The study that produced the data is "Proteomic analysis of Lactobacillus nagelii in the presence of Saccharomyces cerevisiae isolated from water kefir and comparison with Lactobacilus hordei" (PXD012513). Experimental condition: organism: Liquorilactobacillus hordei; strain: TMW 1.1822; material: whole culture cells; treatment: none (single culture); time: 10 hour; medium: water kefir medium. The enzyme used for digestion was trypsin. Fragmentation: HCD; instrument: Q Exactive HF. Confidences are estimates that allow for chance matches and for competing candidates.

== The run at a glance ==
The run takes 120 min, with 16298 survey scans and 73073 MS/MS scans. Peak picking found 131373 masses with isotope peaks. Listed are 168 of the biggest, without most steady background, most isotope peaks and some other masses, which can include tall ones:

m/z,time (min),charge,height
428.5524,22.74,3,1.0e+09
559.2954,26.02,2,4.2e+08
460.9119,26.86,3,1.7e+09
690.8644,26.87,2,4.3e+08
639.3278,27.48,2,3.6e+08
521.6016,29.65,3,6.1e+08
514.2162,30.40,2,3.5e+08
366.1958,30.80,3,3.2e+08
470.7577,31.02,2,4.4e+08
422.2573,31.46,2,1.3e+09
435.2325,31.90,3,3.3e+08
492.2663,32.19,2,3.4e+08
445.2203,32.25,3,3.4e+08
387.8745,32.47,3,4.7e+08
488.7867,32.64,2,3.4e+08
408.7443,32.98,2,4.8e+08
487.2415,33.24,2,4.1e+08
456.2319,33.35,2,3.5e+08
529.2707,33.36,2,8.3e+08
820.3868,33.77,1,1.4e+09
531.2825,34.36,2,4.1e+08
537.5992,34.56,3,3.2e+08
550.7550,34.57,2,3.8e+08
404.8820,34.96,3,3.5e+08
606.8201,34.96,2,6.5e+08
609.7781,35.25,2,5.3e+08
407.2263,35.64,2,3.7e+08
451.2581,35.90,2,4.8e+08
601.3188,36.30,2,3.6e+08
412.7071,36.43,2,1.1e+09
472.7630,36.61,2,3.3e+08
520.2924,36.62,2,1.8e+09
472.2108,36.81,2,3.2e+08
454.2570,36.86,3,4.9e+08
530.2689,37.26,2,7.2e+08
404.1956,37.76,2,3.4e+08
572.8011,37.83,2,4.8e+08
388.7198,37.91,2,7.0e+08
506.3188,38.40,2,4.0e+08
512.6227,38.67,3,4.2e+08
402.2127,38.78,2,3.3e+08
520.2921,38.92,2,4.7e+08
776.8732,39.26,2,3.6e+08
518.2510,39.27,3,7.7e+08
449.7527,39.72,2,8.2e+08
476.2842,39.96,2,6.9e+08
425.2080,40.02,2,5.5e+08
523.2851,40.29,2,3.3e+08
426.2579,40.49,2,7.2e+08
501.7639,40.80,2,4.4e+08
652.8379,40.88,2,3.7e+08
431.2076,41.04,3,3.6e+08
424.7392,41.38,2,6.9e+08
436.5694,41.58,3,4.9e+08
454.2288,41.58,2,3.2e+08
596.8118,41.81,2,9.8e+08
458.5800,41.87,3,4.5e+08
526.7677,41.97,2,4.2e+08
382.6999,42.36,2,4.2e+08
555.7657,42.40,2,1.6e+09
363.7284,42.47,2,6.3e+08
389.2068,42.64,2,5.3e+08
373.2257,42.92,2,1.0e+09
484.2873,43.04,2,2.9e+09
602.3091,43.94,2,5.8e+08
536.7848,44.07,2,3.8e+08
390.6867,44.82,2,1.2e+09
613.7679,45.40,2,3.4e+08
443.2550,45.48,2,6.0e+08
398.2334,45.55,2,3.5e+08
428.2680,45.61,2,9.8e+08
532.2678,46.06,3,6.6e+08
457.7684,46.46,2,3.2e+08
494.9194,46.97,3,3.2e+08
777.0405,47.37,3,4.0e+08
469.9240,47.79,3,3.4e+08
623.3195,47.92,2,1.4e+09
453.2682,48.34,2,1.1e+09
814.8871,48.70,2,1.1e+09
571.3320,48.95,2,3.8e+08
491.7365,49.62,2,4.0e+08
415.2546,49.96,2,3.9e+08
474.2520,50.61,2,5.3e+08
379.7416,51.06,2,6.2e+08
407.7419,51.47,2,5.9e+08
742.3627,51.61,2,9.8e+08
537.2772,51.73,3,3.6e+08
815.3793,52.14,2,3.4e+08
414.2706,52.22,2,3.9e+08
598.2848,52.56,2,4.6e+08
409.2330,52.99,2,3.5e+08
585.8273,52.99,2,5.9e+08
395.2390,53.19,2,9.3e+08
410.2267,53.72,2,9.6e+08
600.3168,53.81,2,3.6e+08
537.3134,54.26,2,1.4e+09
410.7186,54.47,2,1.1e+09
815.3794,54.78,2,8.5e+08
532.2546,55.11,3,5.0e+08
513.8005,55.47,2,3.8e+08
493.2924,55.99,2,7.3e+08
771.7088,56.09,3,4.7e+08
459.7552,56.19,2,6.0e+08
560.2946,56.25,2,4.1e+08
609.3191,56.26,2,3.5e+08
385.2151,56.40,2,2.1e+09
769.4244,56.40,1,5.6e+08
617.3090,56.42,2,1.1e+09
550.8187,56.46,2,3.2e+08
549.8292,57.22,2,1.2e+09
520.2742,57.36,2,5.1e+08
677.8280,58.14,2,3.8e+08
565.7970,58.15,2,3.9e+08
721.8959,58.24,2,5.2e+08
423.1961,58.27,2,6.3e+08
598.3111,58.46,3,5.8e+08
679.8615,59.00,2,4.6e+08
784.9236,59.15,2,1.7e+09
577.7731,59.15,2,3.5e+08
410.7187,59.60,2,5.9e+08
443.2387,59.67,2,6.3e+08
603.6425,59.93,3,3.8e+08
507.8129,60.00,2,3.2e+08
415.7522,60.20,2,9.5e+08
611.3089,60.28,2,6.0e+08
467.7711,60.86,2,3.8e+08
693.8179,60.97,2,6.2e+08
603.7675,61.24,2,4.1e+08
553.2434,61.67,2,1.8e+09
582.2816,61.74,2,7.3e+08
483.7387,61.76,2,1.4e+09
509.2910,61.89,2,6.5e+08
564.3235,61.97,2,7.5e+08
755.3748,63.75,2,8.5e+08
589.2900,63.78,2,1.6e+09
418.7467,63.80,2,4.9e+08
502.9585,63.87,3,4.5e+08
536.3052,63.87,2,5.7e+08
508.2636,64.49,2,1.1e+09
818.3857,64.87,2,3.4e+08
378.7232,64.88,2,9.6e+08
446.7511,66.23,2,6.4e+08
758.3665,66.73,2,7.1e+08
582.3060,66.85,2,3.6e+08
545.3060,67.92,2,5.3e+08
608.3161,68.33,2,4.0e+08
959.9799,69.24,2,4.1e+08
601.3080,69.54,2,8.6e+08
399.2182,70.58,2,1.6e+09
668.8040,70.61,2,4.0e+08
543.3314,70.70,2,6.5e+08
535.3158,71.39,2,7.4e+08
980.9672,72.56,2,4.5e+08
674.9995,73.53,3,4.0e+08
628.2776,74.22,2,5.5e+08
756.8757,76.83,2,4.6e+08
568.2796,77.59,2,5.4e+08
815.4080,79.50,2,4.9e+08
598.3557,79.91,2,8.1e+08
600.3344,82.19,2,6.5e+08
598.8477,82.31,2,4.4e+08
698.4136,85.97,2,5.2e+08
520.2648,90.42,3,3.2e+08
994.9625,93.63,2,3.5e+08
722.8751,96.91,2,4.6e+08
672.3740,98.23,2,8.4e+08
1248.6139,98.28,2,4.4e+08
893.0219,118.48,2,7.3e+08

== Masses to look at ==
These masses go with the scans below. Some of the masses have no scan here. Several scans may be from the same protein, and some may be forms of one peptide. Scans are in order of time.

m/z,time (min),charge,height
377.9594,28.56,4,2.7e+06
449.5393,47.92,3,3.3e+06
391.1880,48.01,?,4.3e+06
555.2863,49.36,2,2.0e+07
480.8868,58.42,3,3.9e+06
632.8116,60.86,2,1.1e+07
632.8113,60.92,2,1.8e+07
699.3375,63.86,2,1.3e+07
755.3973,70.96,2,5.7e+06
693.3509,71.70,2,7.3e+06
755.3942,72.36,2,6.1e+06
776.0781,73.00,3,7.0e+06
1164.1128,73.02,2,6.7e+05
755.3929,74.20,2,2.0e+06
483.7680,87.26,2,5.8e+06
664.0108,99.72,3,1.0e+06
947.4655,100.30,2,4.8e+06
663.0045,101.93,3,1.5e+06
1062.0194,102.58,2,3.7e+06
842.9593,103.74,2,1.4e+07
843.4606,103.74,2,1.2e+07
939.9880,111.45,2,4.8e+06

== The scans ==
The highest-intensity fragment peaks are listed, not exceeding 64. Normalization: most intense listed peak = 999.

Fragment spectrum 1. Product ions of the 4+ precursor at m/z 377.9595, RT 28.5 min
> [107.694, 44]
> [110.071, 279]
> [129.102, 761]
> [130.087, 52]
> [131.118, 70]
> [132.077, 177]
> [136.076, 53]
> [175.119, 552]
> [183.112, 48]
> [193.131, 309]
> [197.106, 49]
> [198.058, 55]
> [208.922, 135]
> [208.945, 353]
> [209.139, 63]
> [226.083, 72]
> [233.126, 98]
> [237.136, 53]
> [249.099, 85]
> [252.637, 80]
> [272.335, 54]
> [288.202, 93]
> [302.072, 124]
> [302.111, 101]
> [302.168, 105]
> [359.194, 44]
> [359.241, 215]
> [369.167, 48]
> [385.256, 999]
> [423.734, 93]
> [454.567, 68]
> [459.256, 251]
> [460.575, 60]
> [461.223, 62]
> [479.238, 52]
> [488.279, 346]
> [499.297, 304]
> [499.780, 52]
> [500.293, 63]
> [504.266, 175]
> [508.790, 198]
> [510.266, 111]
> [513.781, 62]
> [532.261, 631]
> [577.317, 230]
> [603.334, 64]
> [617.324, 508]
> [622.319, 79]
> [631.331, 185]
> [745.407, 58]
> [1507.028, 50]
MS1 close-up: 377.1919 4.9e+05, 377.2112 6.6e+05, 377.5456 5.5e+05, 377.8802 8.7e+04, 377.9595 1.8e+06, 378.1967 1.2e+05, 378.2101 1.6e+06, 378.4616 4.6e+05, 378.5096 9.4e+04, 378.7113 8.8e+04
Peak identities:
175.12  y1 +R
288.20  y2 +I
359.24  y3 +A
488.28  y4 +E
617.32  y5 +E
423.73  y7^2 +TK
459.26  y8^2 +A
508.79  y9^2 +V
577.32  y10^2 +H
499.78  y9-H2O^2
359.19  int TKE
479.24  int NQHV
110.07  Imm-H
Match: LNQHVATKEEAIR 0.99
From: Mannitol-specific phosphotransferase enzyme IIA component (BSQ49_11295, A0A3Q8CZI4, Liquorilactobacillus hordei)

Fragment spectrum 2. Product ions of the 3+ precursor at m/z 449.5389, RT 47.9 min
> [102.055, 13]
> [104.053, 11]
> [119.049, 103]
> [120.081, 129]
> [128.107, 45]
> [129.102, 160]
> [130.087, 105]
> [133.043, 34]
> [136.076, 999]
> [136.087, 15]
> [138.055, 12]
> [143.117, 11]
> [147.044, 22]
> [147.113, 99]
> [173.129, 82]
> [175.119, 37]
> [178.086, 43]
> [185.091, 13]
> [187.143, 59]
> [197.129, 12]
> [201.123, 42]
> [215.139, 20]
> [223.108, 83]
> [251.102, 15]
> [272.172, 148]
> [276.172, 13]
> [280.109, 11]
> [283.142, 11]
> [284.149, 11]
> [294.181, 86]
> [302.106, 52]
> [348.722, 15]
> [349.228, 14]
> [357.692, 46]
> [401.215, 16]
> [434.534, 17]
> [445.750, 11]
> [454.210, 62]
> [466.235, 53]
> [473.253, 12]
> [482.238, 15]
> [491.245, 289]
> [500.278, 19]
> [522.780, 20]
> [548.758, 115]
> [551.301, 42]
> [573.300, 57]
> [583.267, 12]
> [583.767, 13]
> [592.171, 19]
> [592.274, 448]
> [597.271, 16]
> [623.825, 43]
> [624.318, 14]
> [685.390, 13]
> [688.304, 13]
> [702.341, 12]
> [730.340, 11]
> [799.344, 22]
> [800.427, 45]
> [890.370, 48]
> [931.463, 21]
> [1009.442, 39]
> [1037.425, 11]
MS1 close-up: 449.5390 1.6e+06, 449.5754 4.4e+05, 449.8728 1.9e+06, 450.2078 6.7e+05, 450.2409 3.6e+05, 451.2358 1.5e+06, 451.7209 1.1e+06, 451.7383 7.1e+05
Peak identities:
147.11  y1 +K
294.18  y2 +F
454.21  y3 +C(cam)
284.15  y4^2 +I
491.25  y7^2 +ERE
548.76  y8^2 +D
592.27  y9^2 +S
251.10  b2 +YS
129.10  y1-H2O
130.09  y1-NH3
276.17  y2-H2O
482.24  y7-H2O^2
583.27  y9-H2O^2
223.11  a2
102.06  Imm-E
120.08  Imm-F
133.04  Imm-C(cam)
136.08  Imm-Y
583.77  y9-H2O^2 isotope
Match: YSDEREIC(cam)FK 0.99
From: Carboxypeptidase (BSQ49_07815, A0A3Q8C9S7, Liquorilactobacillus hordei)

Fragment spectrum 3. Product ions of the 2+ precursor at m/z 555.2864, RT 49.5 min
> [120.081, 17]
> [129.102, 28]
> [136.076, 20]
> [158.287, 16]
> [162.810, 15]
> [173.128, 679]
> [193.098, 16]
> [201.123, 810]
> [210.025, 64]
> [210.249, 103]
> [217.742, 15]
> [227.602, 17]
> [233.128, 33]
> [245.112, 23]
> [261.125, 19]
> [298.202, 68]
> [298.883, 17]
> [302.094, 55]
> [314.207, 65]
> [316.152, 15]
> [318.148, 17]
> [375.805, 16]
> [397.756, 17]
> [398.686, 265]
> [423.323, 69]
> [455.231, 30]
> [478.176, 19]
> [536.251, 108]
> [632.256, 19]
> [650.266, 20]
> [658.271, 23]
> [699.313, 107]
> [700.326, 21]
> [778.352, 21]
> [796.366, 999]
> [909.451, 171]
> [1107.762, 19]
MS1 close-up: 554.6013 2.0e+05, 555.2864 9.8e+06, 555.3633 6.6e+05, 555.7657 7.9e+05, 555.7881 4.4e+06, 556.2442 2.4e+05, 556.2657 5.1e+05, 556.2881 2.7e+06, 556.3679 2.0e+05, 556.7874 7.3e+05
Peak identities:
536.25  y5
699.31  y6 +Y
796.37  y7 +P
398.69  y7^2
909.45  y8 +I
455.23  y8^2
201.12  b2 +TV
314.21  b3 +I
129.10  y1-H2O
778.35  y7-H2O
173.13  a2
233.13  int PY-CO
261.13  int PY
478.18  int PYGC(cam)
136.08  Imm-Y
Match: TVIPYGC(cam)TAK 0.90
From: Carboxypeptidase (BSQ49_07815, A0A3Q8C9S7, Liquorilactobacillus hordei)

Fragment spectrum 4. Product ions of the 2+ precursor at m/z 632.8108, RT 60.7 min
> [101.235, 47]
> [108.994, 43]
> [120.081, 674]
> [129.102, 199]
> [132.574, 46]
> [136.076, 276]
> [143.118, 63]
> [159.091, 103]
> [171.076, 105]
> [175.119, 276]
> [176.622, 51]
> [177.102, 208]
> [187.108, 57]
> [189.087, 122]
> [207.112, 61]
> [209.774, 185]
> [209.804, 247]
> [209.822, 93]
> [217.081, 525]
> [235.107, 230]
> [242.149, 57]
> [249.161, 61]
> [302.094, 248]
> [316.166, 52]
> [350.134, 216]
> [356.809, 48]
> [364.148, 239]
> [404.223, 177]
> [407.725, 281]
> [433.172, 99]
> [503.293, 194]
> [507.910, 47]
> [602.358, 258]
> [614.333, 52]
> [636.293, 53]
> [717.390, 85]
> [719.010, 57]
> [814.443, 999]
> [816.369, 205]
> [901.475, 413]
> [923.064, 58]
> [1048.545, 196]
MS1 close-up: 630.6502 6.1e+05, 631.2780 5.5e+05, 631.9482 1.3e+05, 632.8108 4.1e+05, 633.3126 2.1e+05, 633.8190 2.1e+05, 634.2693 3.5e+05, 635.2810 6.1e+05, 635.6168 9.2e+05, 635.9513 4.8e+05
Peak identities:
175.12  y1 +R
404.22  y4 +GTA
503.29  y5 +V
602.36  y6 +V
717.39  y7 +D
814.44  y8 +P
407.73  y8^2
901.48  y9 +S
1048.55  y10 +F
217.08  b2 +TD
364.15  b3 +F
433.17  b4-H2O
189.09  a2
207.11  int FS-CO
235.11  int FS
350.13  int DFS
120.08  Imm-F
Match: TDFSPDVVGTAR 0.99
From: Carboxypeptidase (BSQ49_07815, A0A3Q8C9S7, Liquorilactobacillus hordei)

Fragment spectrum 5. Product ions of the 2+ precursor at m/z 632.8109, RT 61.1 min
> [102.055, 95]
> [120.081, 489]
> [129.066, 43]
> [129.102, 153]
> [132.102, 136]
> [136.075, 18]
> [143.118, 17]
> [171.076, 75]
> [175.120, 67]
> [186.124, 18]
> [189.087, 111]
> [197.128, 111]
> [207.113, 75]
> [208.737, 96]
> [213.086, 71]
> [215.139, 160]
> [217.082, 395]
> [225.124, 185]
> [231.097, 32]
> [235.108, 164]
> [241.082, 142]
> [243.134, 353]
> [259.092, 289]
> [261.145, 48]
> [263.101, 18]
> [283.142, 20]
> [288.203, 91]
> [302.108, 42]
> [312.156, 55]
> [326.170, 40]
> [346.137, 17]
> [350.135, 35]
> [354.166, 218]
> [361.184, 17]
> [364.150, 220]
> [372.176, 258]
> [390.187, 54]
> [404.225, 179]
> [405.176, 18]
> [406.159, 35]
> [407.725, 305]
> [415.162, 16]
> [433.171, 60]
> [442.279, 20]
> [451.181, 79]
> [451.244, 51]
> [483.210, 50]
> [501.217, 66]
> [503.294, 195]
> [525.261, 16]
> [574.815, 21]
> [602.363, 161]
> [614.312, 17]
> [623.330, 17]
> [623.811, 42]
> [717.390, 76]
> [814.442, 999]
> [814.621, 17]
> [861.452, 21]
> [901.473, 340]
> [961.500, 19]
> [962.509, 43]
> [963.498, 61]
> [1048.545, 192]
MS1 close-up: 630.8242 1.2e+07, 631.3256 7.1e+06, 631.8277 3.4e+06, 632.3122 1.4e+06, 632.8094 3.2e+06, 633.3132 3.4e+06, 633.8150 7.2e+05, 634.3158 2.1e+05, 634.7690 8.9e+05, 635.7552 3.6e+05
Same precursor as scan 4 and at about the same time. Recurring here: that scan's y4, y5, y6, y7, y8, y8^2, y9 and y10.
Peak identities:
175.12  y1 +R
404.23  y4 +GTA
503.29  y5 +V
602.36  y6 +V
717.39  y7 +D
814.44  y8 +P
407.73  y8^2
901.47  y9 +S
451.24  y9^2
1048.55  y10 +F
217.08  b2 +TD
364.15  b3 +F
451.18  b4 +S
346.14  b3-H2O
433.17  b4-H2O
189.09  a2
623.81  p-H2O^2
207.11  int FS-CO
213.09  int PD
235.11  int FS
263.10  int DF
312.16  int PDV
350.14  int DFS
120.08  Imm-F
Match: TDFSPDVVGTAR 0.99
From: Carboxypeptidase (BSQ49_07815, A0A3Q8C9S7, Liquorilactobacillus hordei)

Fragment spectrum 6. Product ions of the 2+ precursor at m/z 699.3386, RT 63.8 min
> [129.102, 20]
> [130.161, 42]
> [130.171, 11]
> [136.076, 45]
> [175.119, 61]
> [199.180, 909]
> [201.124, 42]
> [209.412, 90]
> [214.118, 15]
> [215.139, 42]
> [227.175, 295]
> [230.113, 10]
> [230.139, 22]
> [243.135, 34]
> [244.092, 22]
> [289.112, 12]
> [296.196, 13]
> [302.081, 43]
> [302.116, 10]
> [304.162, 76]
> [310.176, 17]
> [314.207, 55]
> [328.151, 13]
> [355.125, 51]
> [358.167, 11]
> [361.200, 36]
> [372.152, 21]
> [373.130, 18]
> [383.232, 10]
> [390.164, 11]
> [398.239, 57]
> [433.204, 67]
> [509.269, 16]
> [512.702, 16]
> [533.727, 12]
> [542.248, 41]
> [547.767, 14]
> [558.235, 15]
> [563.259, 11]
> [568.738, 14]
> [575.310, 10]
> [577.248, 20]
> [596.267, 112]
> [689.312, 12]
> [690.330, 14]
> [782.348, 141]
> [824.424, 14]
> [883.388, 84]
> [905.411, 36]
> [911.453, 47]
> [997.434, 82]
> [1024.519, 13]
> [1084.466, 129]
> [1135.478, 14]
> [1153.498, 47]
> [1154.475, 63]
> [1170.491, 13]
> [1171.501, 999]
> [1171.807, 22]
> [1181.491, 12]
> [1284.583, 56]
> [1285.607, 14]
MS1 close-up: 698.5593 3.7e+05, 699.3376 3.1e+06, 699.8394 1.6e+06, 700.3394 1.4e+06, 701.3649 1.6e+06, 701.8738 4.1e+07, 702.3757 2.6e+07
Peak identities:
175.12  y1 +R
304.16  y2 +E
433.20  y3 +E
596.27  y4 +Y
782.35  y5 +W
883.39  y6 +T
997.43  y7 +N
1084.47  y8 +S
1171.50  y9 +S
1284.58  y10 +I
227.18  b2 +II
314.21  b3 +S
1153.50  y9-H2O
1154.48  y9-NH3
577.25  y9-H2O^2
296.20  b3-H2O
383.23  b4-H2O
199.18  a2
690.33  p-H2O^2
201.12  int IS
289.11  int SSN
390.16  int SSNT
136.08  Imm-Y
Match: IISSNTWYEER 0.99
From: Carboxypeptidase (BSQ49_07815, A0A3Q8C9S7, Liquorilactobacillus hordei)

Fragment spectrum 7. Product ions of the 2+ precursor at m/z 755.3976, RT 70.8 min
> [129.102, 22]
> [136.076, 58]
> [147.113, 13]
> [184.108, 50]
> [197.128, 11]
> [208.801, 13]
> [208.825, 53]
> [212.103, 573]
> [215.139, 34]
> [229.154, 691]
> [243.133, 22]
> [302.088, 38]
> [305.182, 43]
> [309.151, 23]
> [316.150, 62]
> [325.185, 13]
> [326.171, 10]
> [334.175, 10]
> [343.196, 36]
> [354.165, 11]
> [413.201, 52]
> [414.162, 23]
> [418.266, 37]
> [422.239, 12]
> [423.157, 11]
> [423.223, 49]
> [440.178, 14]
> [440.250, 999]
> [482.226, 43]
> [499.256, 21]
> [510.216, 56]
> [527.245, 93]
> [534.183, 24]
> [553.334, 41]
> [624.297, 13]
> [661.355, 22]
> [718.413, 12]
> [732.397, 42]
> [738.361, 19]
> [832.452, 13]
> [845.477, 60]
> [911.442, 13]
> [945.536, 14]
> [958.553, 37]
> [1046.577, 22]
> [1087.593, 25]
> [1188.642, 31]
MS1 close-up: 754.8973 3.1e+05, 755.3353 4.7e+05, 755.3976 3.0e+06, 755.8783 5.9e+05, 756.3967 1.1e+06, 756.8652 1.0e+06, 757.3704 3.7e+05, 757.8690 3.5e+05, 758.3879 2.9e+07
Peak identities:
147.11  y1 +K
305.18  y3 +TG
418.27  y4 +I
718.41  y8
832.45  y9 +N
945.54  y10 +L
1046.58  y11 +T
334.18  b3 +LGY
129.10  y1-H2O
136.08  Imm-Y
Match: LGYETLNGSGVITGK at M+1 0.90
From: Carboxypeptidase (BSQ49_07815, A0A3Q8C9S7, Liquorilactobacillus hordei)

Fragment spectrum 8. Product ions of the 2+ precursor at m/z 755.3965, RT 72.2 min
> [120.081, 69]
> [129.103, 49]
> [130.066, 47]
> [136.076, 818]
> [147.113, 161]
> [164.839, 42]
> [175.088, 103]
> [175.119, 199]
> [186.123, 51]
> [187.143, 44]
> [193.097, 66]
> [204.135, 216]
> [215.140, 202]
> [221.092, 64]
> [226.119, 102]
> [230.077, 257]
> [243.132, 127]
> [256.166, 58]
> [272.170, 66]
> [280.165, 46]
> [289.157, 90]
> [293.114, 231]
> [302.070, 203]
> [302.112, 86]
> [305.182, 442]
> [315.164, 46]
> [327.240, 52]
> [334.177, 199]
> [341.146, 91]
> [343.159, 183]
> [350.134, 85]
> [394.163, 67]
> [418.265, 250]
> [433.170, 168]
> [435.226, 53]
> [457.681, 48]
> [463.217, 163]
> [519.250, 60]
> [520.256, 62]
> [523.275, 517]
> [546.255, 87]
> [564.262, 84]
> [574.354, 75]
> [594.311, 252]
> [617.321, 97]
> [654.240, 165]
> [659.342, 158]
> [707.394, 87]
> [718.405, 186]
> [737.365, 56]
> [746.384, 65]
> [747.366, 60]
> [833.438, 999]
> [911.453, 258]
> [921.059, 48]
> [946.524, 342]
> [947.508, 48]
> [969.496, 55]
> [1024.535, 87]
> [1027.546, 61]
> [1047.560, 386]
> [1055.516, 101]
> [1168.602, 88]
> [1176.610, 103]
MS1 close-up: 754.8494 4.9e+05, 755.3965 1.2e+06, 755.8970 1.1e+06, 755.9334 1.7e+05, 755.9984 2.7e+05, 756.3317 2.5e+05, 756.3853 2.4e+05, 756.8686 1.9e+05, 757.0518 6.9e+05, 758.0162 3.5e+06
Peak identities:
147.11  y1 +K
204.14  y2 +G
305.18  y3 +T
418.27  y4 +I
574.35  y6 +GV
718.41  y8 +GS
833.44  y9 +N(deam)
946.52  y10 +L
1047.56  y11 +T
1176.61  y12 +E
334.18  b3 +LGY
463.22  b4 +E
564.26  b5 +T
129.10  y1-H2O
186.12  y2-H2O
546.26  b5-H2O
659.34  b6-H2O
435.23  a4
746.38  p-H2O^2
187.14  int TL-CO
193.10  int GY-CO
215.14  int TL
221.09  int GY
293.11  int YE
350.13  int GYE
394.16  int YET
136.08  Imm-Y
Match: LGYETLN(deam)GSGVITGK 0.99
From: Carboxypeptidase (BSQ49_07815, A0A3Q8C9S7, Liquorilactobacillus hordei)

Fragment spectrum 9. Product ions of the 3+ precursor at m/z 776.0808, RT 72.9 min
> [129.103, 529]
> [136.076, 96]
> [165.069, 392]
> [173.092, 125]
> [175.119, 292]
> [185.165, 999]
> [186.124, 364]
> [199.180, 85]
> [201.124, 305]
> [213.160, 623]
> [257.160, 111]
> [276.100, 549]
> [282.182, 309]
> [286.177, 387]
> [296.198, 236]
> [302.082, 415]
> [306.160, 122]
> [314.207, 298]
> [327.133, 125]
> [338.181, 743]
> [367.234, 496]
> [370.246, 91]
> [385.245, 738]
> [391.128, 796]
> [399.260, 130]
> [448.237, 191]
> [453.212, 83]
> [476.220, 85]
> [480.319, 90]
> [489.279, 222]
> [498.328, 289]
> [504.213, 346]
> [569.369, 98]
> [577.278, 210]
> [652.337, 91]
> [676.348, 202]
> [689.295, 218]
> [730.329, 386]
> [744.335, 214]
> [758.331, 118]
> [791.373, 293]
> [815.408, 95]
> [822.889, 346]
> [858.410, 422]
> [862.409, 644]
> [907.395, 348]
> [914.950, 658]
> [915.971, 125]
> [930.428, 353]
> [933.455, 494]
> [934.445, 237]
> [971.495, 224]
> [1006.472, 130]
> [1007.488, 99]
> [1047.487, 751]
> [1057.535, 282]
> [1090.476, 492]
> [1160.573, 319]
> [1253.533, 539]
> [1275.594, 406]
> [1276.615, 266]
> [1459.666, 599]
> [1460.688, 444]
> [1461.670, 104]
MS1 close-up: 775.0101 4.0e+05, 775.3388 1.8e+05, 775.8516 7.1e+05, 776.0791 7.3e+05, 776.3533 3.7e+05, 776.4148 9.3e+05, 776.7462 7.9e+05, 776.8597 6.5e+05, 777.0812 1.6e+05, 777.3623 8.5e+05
Peak identities:
175.12  y1 +R
338.18  y2 +Y
453.21  y3 +D
744.34  y5 +YQ
907.40  y6 +Y
1006.47  y7 +V
1459.67  y11
730.33  y11^2
822.89  y13^2 +GK
858.41  y14^2 +A
914.95  y15^2 +I
971.50  y16^2 +I
1057.54  y18^2 +TA
213.16  b2 +VI
314.21  b3 +T
385.25  b4 +A
498.33  b5 +I
296.20  b3-H2O
367.23  b4-H2O
480.32  b5-H2O
185.17  a2
173.09  int TA
186.12  int GK
257.16  int AGK
286.18  int ITA
327.13  int YY
370.25  int IAGK
399.26  int ITAI
136.08  Imm-Y
Match: VITAIIAGKPQNNVYYQDYR 0.99
From: Carboxypeptidase (BSQ49_07815, A0A3Q8C9S7, Liquorilactobacillus hordei)
Another precursor seems to contribute: M(ox)QDLNAADVEAAMR, 2+, precursor 775.85. Ions: b2 276.10, y2 306.16, b3 391.13, y4 448.24, b4 504.21, y5 577.28, y6 676.35, b6 689.30, y7 791.37, y8 862.41, y10 1047.49, y11 1160.57, y12 1275.59

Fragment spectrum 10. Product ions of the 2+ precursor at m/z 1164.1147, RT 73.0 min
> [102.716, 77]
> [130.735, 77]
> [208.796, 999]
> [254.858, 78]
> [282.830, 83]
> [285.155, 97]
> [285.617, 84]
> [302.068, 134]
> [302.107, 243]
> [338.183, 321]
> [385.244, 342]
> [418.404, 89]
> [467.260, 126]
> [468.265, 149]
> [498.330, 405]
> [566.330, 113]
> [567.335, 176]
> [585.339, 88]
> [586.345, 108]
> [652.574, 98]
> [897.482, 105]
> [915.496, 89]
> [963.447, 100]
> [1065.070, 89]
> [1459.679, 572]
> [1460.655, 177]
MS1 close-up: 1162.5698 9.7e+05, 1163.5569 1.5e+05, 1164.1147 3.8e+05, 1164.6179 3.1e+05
Peak identities:
338.18  y2 +YR
1459.68  y11
385.24  b4
498.33  b5 +I
Match: VITAIIAGKPQNNVYYQDYR at M+1 0.60
From: Carboxypeptidase (BSQ49_07815, A0A3Q8C9S7, Liquorilactobacillus hordei), if the peptide is right

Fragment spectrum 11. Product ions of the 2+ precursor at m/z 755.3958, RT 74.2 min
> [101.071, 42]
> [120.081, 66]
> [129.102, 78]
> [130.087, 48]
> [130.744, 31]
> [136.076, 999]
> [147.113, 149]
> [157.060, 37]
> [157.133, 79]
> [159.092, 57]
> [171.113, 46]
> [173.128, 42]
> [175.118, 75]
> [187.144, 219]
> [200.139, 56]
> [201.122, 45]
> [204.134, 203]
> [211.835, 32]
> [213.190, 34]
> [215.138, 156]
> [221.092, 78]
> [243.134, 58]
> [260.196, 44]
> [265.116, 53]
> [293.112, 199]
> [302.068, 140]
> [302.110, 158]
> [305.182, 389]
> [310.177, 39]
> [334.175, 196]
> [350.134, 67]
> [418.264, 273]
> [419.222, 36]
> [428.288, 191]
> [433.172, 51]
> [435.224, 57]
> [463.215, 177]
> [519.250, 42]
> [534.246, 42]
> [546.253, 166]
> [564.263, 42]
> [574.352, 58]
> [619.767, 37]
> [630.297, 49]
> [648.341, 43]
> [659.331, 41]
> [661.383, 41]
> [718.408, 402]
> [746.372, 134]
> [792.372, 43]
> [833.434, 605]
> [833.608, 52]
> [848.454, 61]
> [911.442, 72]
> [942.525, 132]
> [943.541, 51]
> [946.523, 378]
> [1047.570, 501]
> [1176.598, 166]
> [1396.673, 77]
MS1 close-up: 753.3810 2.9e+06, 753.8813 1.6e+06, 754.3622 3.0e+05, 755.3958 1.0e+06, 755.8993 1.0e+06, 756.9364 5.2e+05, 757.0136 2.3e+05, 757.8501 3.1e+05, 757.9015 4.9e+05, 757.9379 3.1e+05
The same precursor as scan 8, but 2 min later. Shared peaks include scan 8's y3, y4, y6, y8, y9, y10, y11 and y12.
Peak identities:
147.11  y1 +K
204.13  y2 +G
305.18  y3 +T
418.26  y4 +I
574.35  y6 +GV
661.38  y7 +S
718.41  y8 +G
833.43  y9 +N(deam)
946.52  y10 +L
1047.57  y11 +T
1176.60  y12 +E
1396.67  y14 +GY
171.11  b2 +LG
334.18  b3 +Y
463.22  b4 +E
564.26  b5 +T
792.37  b7 +LN(deam)
129.10  y1-H2O
130.09  y1-NH3
546.25  b5-H2O
659.33  b6-H2O
435.22  a4
187.14  int TL-CO
215.14  int TL
221.09  int GY
265.12  int YE-CO
293.11  int YE
350.13  int GYE
136.08  Imm-Y
Match: LGYETLN(deam)GSGVITGK 0.99
From: Carboxypeptidase (BSQ49_07815, A0A3Q8C9S7, Liquorilactobacillus hordei)

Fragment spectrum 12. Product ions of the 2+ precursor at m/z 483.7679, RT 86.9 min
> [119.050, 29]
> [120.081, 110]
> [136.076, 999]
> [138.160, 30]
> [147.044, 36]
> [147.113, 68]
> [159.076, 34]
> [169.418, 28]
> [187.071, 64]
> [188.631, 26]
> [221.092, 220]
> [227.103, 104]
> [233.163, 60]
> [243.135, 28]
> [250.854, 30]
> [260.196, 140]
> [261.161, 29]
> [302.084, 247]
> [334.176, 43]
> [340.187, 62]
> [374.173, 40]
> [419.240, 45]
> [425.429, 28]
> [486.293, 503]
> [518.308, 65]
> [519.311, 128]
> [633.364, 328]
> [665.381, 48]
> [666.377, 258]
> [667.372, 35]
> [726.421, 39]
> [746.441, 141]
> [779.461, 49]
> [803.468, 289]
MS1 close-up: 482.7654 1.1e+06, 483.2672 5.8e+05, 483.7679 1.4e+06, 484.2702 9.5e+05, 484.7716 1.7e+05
Peak identities:
147.11  y1 +K
260.20  y2 +I
486.29  y4 +PE
633.36  y5 +F
746.44  y6 +I
803.47  y7 +G
221.09  b2 +YG
334.18  b3 +I
227.10  int PE
233.16  int IF-CO
243.14  int EI
261.16  int IF
340.19  int PEI
374.17  int FPE
120.08  Imm-F
136.08  Imm-Y
Match: YGIFPEIK 0.99
From: Carboxypeptidase (BSQ49_07815, A0A3Q8C9S7, Liquorilactobacillus hordei)

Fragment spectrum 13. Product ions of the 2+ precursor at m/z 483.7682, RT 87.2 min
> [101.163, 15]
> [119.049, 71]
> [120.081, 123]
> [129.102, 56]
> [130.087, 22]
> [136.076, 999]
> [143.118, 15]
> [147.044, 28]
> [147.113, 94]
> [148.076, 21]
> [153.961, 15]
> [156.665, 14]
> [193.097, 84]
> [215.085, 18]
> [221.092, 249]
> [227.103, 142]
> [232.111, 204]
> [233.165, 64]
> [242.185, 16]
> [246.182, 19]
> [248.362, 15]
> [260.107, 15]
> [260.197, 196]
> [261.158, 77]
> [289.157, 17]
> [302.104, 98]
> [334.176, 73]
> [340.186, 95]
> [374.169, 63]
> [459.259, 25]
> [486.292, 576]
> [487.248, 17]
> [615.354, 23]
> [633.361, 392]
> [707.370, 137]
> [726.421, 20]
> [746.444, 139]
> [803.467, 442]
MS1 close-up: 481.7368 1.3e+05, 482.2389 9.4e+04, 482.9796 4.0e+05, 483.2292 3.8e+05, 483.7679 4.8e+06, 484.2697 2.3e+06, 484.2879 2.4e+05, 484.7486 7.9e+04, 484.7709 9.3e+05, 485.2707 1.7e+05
The same precursor as scan 12 and at about the same time. Recurring here: scan 12's b2, b3, y1, y2, y4, y5, y6 and y7.
Peak identities:
147.11  y1 +K
260.20  y2 +I
486.29  y4 +PE
633.36  y5 +F
746.44  y6 +I
803.47  y7 +G
221.09  b2 +YG
334.18  b3 +I
129.10  y1-H2O
130.09  y1-NH3
242.19  y2-H2O
615.35  y5-H2O
193.10  a2
227.10  int PE
233.17  int IF-CO
261.16  int IF
340.19  int PEI
374.17  int FPE
120.08  Imm-F
136.08  Imm-Y
Match: YGIFPEIK 0.99
From: Carboxypeptidase (BSQ49_07815, A0A3Q8C9S7, Liquorilactobacillus hordei)

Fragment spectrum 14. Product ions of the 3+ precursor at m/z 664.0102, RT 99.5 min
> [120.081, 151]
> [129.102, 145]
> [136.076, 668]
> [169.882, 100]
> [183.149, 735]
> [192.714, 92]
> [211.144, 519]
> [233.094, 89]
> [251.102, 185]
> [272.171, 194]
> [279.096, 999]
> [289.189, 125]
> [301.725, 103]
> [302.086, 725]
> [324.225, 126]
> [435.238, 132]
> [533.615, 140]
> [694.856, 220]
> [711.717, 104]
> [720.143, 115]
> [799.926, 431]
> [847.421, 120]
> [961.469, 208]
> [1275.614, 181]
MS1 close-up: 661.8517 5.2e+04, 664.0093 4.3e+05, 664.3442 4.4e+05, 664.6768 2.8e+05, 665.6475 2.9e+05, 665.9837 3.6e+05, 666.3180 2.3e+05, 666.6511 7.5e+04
Peak identities:
272.17  y2 +PR
435.24  y3 +Y
847.42  y7
961.47  y8 +N
1275.61  y11 +TNV
694.86  y12^2 +L
799.93  y14^2 +PI
533.62  y14^3
279.10  b2 +YD
251.10  a2
183.15  int LP-CO
211.14  int LP
120.08  Imm-F
136.08  Imm-Y
Match: YDLPILTNVNFGHAYPR 0.99
From: Carboxypeptidase (BSQ49_07815, A0A3Q8C9S7, Liquorilactobacillus hordei)

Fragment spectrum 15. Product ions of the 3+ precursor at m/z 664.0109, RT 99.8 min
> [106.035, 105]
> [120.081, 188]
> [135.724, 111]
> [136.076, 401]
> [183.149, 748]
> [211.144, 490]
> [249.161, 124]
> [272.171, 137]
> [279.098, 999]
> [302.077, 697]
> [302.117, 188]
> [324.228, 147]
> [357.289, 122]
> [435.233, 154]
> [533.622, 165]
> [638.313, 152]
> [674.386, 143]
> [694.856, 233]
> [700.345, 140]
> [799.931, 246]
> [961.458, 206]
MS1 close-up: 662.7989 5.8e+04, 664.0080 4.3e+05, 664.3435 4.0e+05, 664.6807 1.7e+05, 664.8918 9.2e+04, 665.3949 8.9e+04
The same precursor as scan 14 and at about the same time. The peaks in common include scan 14's b2, y2, y3, y8, y12^2 and y14^2.
Peak identities:
272.17  y2 +PR
435.23  y3 +Y
700.35  y6 +GHA
961.46  y8 +NF
638.31  y11^2 +TNV
694.86  y12^2 +L
799.93  y14^2 +PI
279.10  b2 +YD
183.15  int LP-CO
211.14  int LP
324.23  int LPI
120.08  Imm-F
136.08  Imm-Y
Match: YDLPILTNVNFGHAYPR 0.99
From: Carboxypeptidase (BSQ49_07815, A0A3Q8C9S7, Liquorilactobacillus hordei)

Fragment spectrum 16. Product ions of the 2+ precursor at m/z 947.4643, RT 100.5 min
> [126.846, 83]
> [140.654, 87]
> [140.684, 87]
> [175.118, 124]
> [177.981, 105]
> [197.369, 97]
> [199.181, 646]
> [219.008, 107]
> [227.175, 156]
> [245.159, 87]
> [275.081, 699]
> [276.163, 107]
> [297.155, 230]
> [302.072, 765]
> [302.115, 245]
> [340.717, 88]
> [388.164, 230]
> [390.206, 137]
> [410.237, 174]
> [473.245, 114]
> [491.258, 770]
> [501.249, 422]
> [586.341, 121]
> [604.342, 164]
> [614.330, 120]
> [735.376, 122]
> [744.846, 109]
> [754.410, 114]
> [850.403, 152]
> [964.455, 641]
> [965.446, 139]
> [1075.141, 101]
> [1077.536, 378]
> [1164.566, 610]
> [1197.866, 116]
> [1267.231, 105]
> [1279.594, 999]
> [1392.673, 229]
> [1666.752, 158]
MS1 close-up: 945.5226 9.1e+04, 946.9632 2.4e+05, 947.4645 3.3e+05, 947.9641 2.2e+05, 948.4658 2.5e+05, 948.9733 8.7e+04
Peak identities:
175.12  y1 +R
276.16  y2 +T
390.21  y3 +N
491.26  y4 +T
604.34  y5 +L
735.38  y6 +M
850.40  y7 +D
964.46  y8 +N
1077.54  y9 +L
1164.57  y10 +S
1279.59  y11 +D
1392.67  y12 +I
1666.75  y15 +GGC(cam)
227.18  b2 +LL
501.25  b5 +GGC(cam)
614.33  b6 +I
473.25  y4-H2O
199.18  a2
586.34  a6
275.08  int GGC(cam)
388.16  int LGGC(cam)
Match: LLGGC(cam)IDSLNDMLTNTR at M+1 0.99
From: Carboxypeptidase (BSQ49_07815, A0A3Q8C9S7, Liquorilactobacillus hordei)

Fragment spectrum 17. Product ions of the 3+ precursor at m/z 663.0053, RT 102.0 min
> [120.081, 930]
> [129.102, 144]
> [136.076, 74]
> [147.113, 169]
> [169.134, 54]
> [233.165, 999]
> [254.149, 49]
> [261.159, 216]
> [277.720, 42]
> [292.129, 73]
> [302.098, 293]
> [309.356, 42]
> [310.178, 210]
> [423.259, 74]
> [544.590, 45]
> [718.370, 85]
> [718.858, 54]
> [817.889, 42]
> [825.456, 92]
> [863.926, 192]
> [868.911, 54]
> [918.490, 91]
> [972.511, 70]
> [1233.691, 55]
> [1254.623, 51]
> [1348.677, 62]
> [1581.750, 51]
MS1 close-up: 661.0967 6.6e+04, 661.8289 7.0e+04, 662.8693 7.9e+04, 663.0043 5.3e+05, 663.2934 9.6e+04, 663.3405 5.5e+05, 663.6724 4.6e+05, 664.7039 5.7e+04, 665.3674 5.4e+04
Peak identities:
147.11  y1 +K
310.18  y2 +Y
423.26  y3 +L
918.49  y7
1348.68  y11
718.37  y12^2 +S
863.93  y15^2 +SGF
261.16  b2 +LF
129.10  y1-H2O
233.17  a2
292.13  int FSG
120.08  Imm-F
136.08  Imm-Y
Match: LFSGFSDTTINHLMLYK 0.90
From: Carboxypeptidase (BSQ49_07815, A0A3Q8C9S7, Liquorilactobacillus hordei)

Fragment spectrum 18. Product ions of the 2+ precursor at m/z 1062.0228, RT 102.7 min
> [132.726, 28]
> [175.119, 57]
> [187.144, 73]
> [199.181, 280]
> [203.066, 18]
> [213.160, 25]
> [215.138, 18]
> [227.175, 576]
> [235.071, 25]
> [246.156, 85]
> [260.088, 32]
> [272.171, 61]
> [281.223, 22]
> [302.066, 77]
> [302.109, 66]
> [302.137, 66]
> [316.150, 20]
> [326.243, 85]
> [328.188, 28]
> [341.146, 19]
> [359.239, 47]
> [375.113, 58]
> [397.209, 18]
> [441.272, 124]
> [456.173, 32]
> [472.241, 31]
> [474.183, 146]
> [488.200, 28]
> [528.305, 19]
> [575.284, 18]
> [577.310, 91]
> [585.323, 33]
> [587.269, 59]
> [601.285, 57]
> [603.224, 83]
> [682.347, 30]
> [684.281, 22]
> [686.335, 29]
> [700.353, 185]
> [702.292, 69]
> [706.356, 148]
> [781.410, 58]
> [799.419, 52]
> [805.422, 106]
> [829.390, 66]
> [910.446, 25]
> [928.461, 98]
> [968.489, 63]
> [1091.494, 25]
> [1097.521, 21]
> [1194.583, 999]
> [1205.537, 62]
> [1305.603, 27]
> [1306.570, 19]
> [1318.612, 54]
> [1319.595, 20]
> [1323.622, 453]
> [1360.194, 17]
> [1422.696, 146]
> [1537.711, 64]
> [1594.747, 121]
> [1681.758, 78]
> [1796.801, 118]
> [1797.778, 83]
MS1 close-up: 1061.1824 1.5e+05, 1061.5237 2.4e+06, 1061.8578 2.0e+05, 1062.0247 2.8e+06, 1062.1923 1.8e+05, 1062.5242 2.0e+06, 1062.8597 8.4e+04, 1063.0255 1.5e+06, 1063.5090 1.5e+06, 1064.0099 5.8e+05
Peak identities:
175.12  y1 +R
246.16  y2 +A
359.24  y3 +I
577.31  y5 +SM
706.36  y6 +E
805.42  y7 +V
968.49  y8 +Y
1097.52  y9 +E
1194.58  y10 +P
1323.62  y11 +E
1422.70  y12 +V
1537.71  y13 +D
1594.75  y14 +G
1681.76  y15 +S
1796.80  y16 +D
227.18  b2 +LL
326.24  b3 +V
441.27  b4 +D
528.31  b5 +S
585.32  b6 +G
700.35  b7 +D
799.42  b8 +V
928.46  b9 +E
1305.60  y11-H2O
682.35  b7-H2O
781.41  b8-H2O
910.45  b9-H2O
199.18  a2
203.07  int DS
213.16  int LV
260.09  int DSG
302.14  int VDS
316.15  int VES
328.19  int LVD
375.11  int DSGD
Match: LLVDSGDVEPEYVESMIAR at M+1 0.99
From: Mannitol-specific phosphotransferase enzyme IIA component (BSQ49_11295, A0A3Q8CZI4, Liquorilactobacillus hordei)

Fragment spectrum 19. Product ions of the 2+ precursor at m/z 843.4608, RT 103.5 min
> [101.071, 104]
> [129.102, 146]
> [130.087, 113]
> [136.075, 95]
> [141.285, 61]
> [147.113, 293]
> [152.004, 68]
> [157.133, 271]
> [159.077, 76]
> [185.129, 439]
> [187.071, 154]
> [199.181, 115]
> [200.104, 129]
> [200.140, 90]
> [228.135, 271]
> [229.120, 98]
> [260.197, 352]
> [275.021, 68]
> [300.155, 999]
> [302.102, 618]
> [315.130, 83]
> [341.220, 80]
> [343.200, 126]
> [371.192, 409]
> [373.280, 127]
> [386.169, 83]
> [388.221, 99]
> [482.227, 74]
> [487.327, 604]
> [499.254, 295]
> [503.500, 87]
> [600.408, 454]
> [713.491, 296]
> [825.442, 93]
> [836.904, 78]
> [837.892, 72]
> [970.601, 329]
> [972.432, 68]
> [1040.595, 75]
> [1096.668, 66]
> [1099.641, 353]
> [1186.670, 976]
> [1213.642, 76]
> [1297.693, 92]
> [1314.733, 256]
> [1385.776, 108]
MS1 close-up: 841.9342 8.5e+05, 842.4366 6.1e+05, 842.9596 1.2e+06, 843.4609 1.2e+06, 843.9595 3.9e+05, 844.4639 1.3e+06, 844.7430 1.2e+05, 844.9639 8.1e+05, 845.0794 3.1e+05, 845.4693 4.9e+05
Peak identities:
147.11  y1 +K
260.20  y2 +L
373.28  y3 +L
487.33  y4 +N
600.41  y5 +I
713.49  y6 +I
970.60  y8 +QE
1099.64  y9 +E
1186.67  y10 +S
1314.73  y11 +Q
1385.78  y12 +A
185.13  b2 +LA
300.16  b3 +D
371.19  b4 +A
499.25  b5 +Q
972.43  b9
129.10  y1-H2O
130.09  y1-NH3
1297.69  y11-NH3
482.23  b5-NH3
157.13  a2
343.20  a4
159.08  int AD-CO
187.07  int AD
200.10  int AQ
200.14  int IN-CO
228.14  int IN
315.13  int DAQ
341.22  int IIN
386.17  int ADAQ
101.07  Imm-Q
Match: LADAQSEQEIINLLK at M+1 0.99
From: Mannitol-specific phosphotransferase enzyme IIA component (BSQ49_11295, A0A3Q8CZI4, Liquorilactobacillus hordei)

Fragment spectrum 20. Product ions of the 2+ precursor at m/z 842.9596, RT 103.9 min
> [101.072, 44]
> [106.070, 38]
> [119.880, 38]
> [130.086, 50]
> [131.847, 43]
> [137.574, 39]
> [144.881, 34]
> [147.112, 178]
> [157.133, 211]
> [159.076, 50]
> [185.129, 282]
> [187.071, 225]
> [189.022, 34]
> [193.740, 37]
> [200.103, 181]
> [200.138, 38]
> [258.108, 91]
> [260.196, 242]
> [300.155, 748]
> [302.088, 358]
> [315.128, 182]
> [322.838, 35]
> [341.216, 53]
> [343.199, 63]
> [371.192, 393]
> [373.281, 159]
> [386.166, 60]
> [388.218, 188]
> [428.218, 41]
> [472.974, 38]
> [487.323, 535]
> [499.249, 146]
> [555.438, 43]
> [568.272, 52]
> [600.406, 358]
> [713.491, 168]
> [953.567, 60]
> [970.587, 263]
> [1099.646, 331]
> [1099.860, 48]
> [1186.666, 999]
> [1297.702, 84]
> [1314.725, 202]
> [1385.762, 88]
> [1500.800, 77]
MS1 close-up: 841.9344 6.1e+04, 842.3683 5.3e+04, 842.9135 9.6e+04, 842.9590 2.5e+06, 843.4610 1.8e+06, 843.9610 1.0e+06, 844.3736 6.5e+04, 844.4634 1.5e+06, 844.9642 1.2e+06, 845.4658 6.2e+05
Peak identities:
147.11  y1 +K
260.20  y2 +L
373.28  y3 +L
487.32  y4 +N
600.41  y5 +I
713.49  y6 +I
970.59  y8 +QE
1099.65  y9 +E
1186.67  y10 +S
1314.73  y11 +Q
1385.76  y12 +A
1500.80  y13 +D
185.13  b2 +LA
300.16  b3 +D
371.19  b4 +A
499.25  b5 +Q
130.09  y1-NH3
953.57  y8-NH3
1297.70  y11-NH3
568.27  b6-H2O
157.13  a2
343.20  a4
159.08  int AD-CO
187.07  int AD
200.10  int AQ
258.11  int EQ
315.13  int DAQ
341.22  int IIN
386.17  int ADAQ
101.07  Imm-Q
Match: LADAQSEQEIINLLK 0.99
From: Mannitol-specific phosphotransferase enzyme IIA component (BSQ49_11295, A0A3Q8CZI4, Liquorilactobacillus hordei)

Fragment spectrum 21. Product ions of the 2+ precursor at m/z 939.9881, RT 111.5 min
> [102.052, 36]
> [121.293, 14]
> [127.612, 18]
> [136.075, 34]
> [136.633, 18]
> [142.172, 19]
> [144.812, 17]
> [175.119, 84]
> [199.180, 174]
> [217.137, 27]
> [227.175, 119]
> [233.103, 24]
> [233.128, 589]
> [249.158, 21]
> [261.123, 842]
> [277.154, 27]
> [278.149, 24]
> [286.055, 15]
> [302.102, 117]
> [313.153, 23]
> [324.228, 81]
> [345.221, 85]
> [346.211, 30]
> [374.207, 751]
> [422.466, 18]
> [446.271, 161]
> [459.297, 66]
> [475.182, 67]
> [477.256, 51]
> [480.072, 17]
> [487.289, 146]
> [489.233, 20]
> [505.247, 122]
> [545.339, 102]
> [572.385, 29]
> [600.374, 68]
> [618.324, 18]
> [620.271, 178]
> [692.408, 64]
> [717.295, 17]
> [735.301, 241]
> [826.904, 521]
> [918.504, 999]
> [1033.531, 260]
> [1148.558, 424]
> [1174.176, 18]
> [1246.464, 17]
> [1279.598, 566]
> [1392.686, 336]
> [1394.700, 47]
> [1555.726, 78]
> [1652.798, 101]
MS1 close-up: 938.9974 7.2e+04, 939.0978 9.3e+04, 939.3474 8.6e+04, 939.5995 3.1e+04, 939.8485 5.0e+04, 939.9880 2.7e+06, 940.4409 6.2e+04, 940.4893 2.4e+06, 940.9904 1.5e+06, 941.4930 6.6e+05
Peak identities:
175.12  y1 +R
345.22  y3 +AV
446.27  y4 +T
545.34  y5 +V
692.41  y6 +F
918.50  y8 +PE
1033.53  y9 +D
1148.56  y10 +D
1279.60  y11 +M
1392.69  y12 +L
1652.80  y14 +PY
826.90  y14^2
227.18  b2 +LL
324.23  b3 +P
487.29  b4 +Y
600.37  b5 +L
199.18  a2
459.30  a4
233.13  int PY-CO
249.16  int YL-CO
261.12  int PY
277.15  int YL
374.21  int LPY
475.18  int LMDD
505.25  int PYLM
620.27  int PYLMD
735.30  int PYLMDD
136.08  Imm-Y
Match: LLPYLMDDPEFVTAVR 0.99
From: Carboxypeptidase (BSQ49_07815, A0A3Q8C9S7, Liquorilactobacillus hordei)

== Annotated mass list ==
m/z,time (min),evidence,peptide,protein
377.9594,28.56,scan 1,LNQHVATKEEAIR,Mannitol-specific phosphotransferase enzyme IIA component (A0A3Q8CZI4)
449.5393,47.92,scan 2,YSDEREIC(cam)FK,Carboxypeptidase (A0A3Q8C9S7)
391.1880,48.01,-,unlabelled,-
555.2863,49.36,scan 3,TVIPYGC(cam)TAK,Carboxypeptidase (A0A3Q8C9S7)
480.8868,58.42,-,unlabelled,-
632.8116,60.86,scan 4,TDFSPDVVGTAR,Carboxypeptidase (A0A3Q8C9S7)
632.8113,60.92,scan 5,TDFSPDVVGTAR,Carboxypeptidase (A0A3Q8C9S7)
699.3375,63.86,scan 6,IISSNTWYEER,Carboxypeptidase (A0A3Q8C9S7)
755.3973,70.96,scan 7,LGYETLNGSGVITGK at M+1,Carboxypeptidase (A0A3Q8C9S7)
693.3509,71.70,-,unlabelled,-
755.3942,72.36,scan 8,LGYETLN(deam)GSGVITGK,Carboxypeptidase (A0A3Q8C9S7)
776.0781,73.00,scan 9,VITAIIAGKPQNNVYYQDYR,Carboxypeptidase (A0A3Q8C9S7)
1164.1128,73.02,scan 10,VITAIIAGKPQNNVYYQDYR at M+1 (uncertain),"Carboxypeptidase (A0A3Q8C9S7), if the peptide is right"
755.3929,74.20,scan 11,LGYETLN(deam)GSGVITGK,Carboxypeptidase (A0A3Q8C9S7)
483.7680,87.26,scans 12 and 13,YGIFPEIK,Carboxypeptidase (A0A3Q8C9S7)
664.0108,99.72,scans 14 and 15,YDLPILTNVNFGHAYPR,Carboxypeptidase (A0A3Q8C9S7)
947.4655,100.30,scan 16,LLGGC(cam)IDSLNDMLTNTR at M+1,Carboxypeptidase (A0A3Q8C9S7)
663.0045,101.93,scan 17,LFSGFSDTTINHLMLYK,Carboxypeptidase (A0A3Q8C9S7)
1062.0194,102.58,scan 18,LLVDSGDVEPEYVESMIAR at M+1,Mannitol-specific phosphotransferase enzyme IIA component (A0A3Q8CZI4)
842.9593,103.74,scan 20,LADAQSEQEIINLLK,Mannitol-specific phosphotransferase enzyme IIA component (A0A3Q8CZI4)
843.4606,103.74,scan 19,LADAQSEQEIINLLK at M+1,Mannitol-specific phosphotransferase enzyme IIA component (A0A3Q8CZI4)
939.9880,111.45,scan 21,LLPYLMDDPEFVTAVR,Carboxypeptidase (A0A3Q8C9S7)

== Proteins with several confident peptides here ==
- Scans 1, 18, 19 and 20: 3 peptides of Mannitol-specific phosphotransferase enzyme IIA component (BSQ49_11295, A0A3Q8CZI4, Liquorilactobacillus hordei). These scans cover residues 10-22, 27-45 and 129-143 of its 147 residues.
- Scans 2, 3, 4, 5, 6, 7, 8, 9, 11, 12, 13, 14, 15, 16, 17 and 21: 11 peptides of Carboxypeptidase (BSQ49_07815, A0A3Q8C9S7, Liquorilactobacillus hordei). These scans cover residues 96-111, 116-132, 174-196, 203-252, 288-307 and 317-343 of its 360 residues. Scan 10 may belong here too.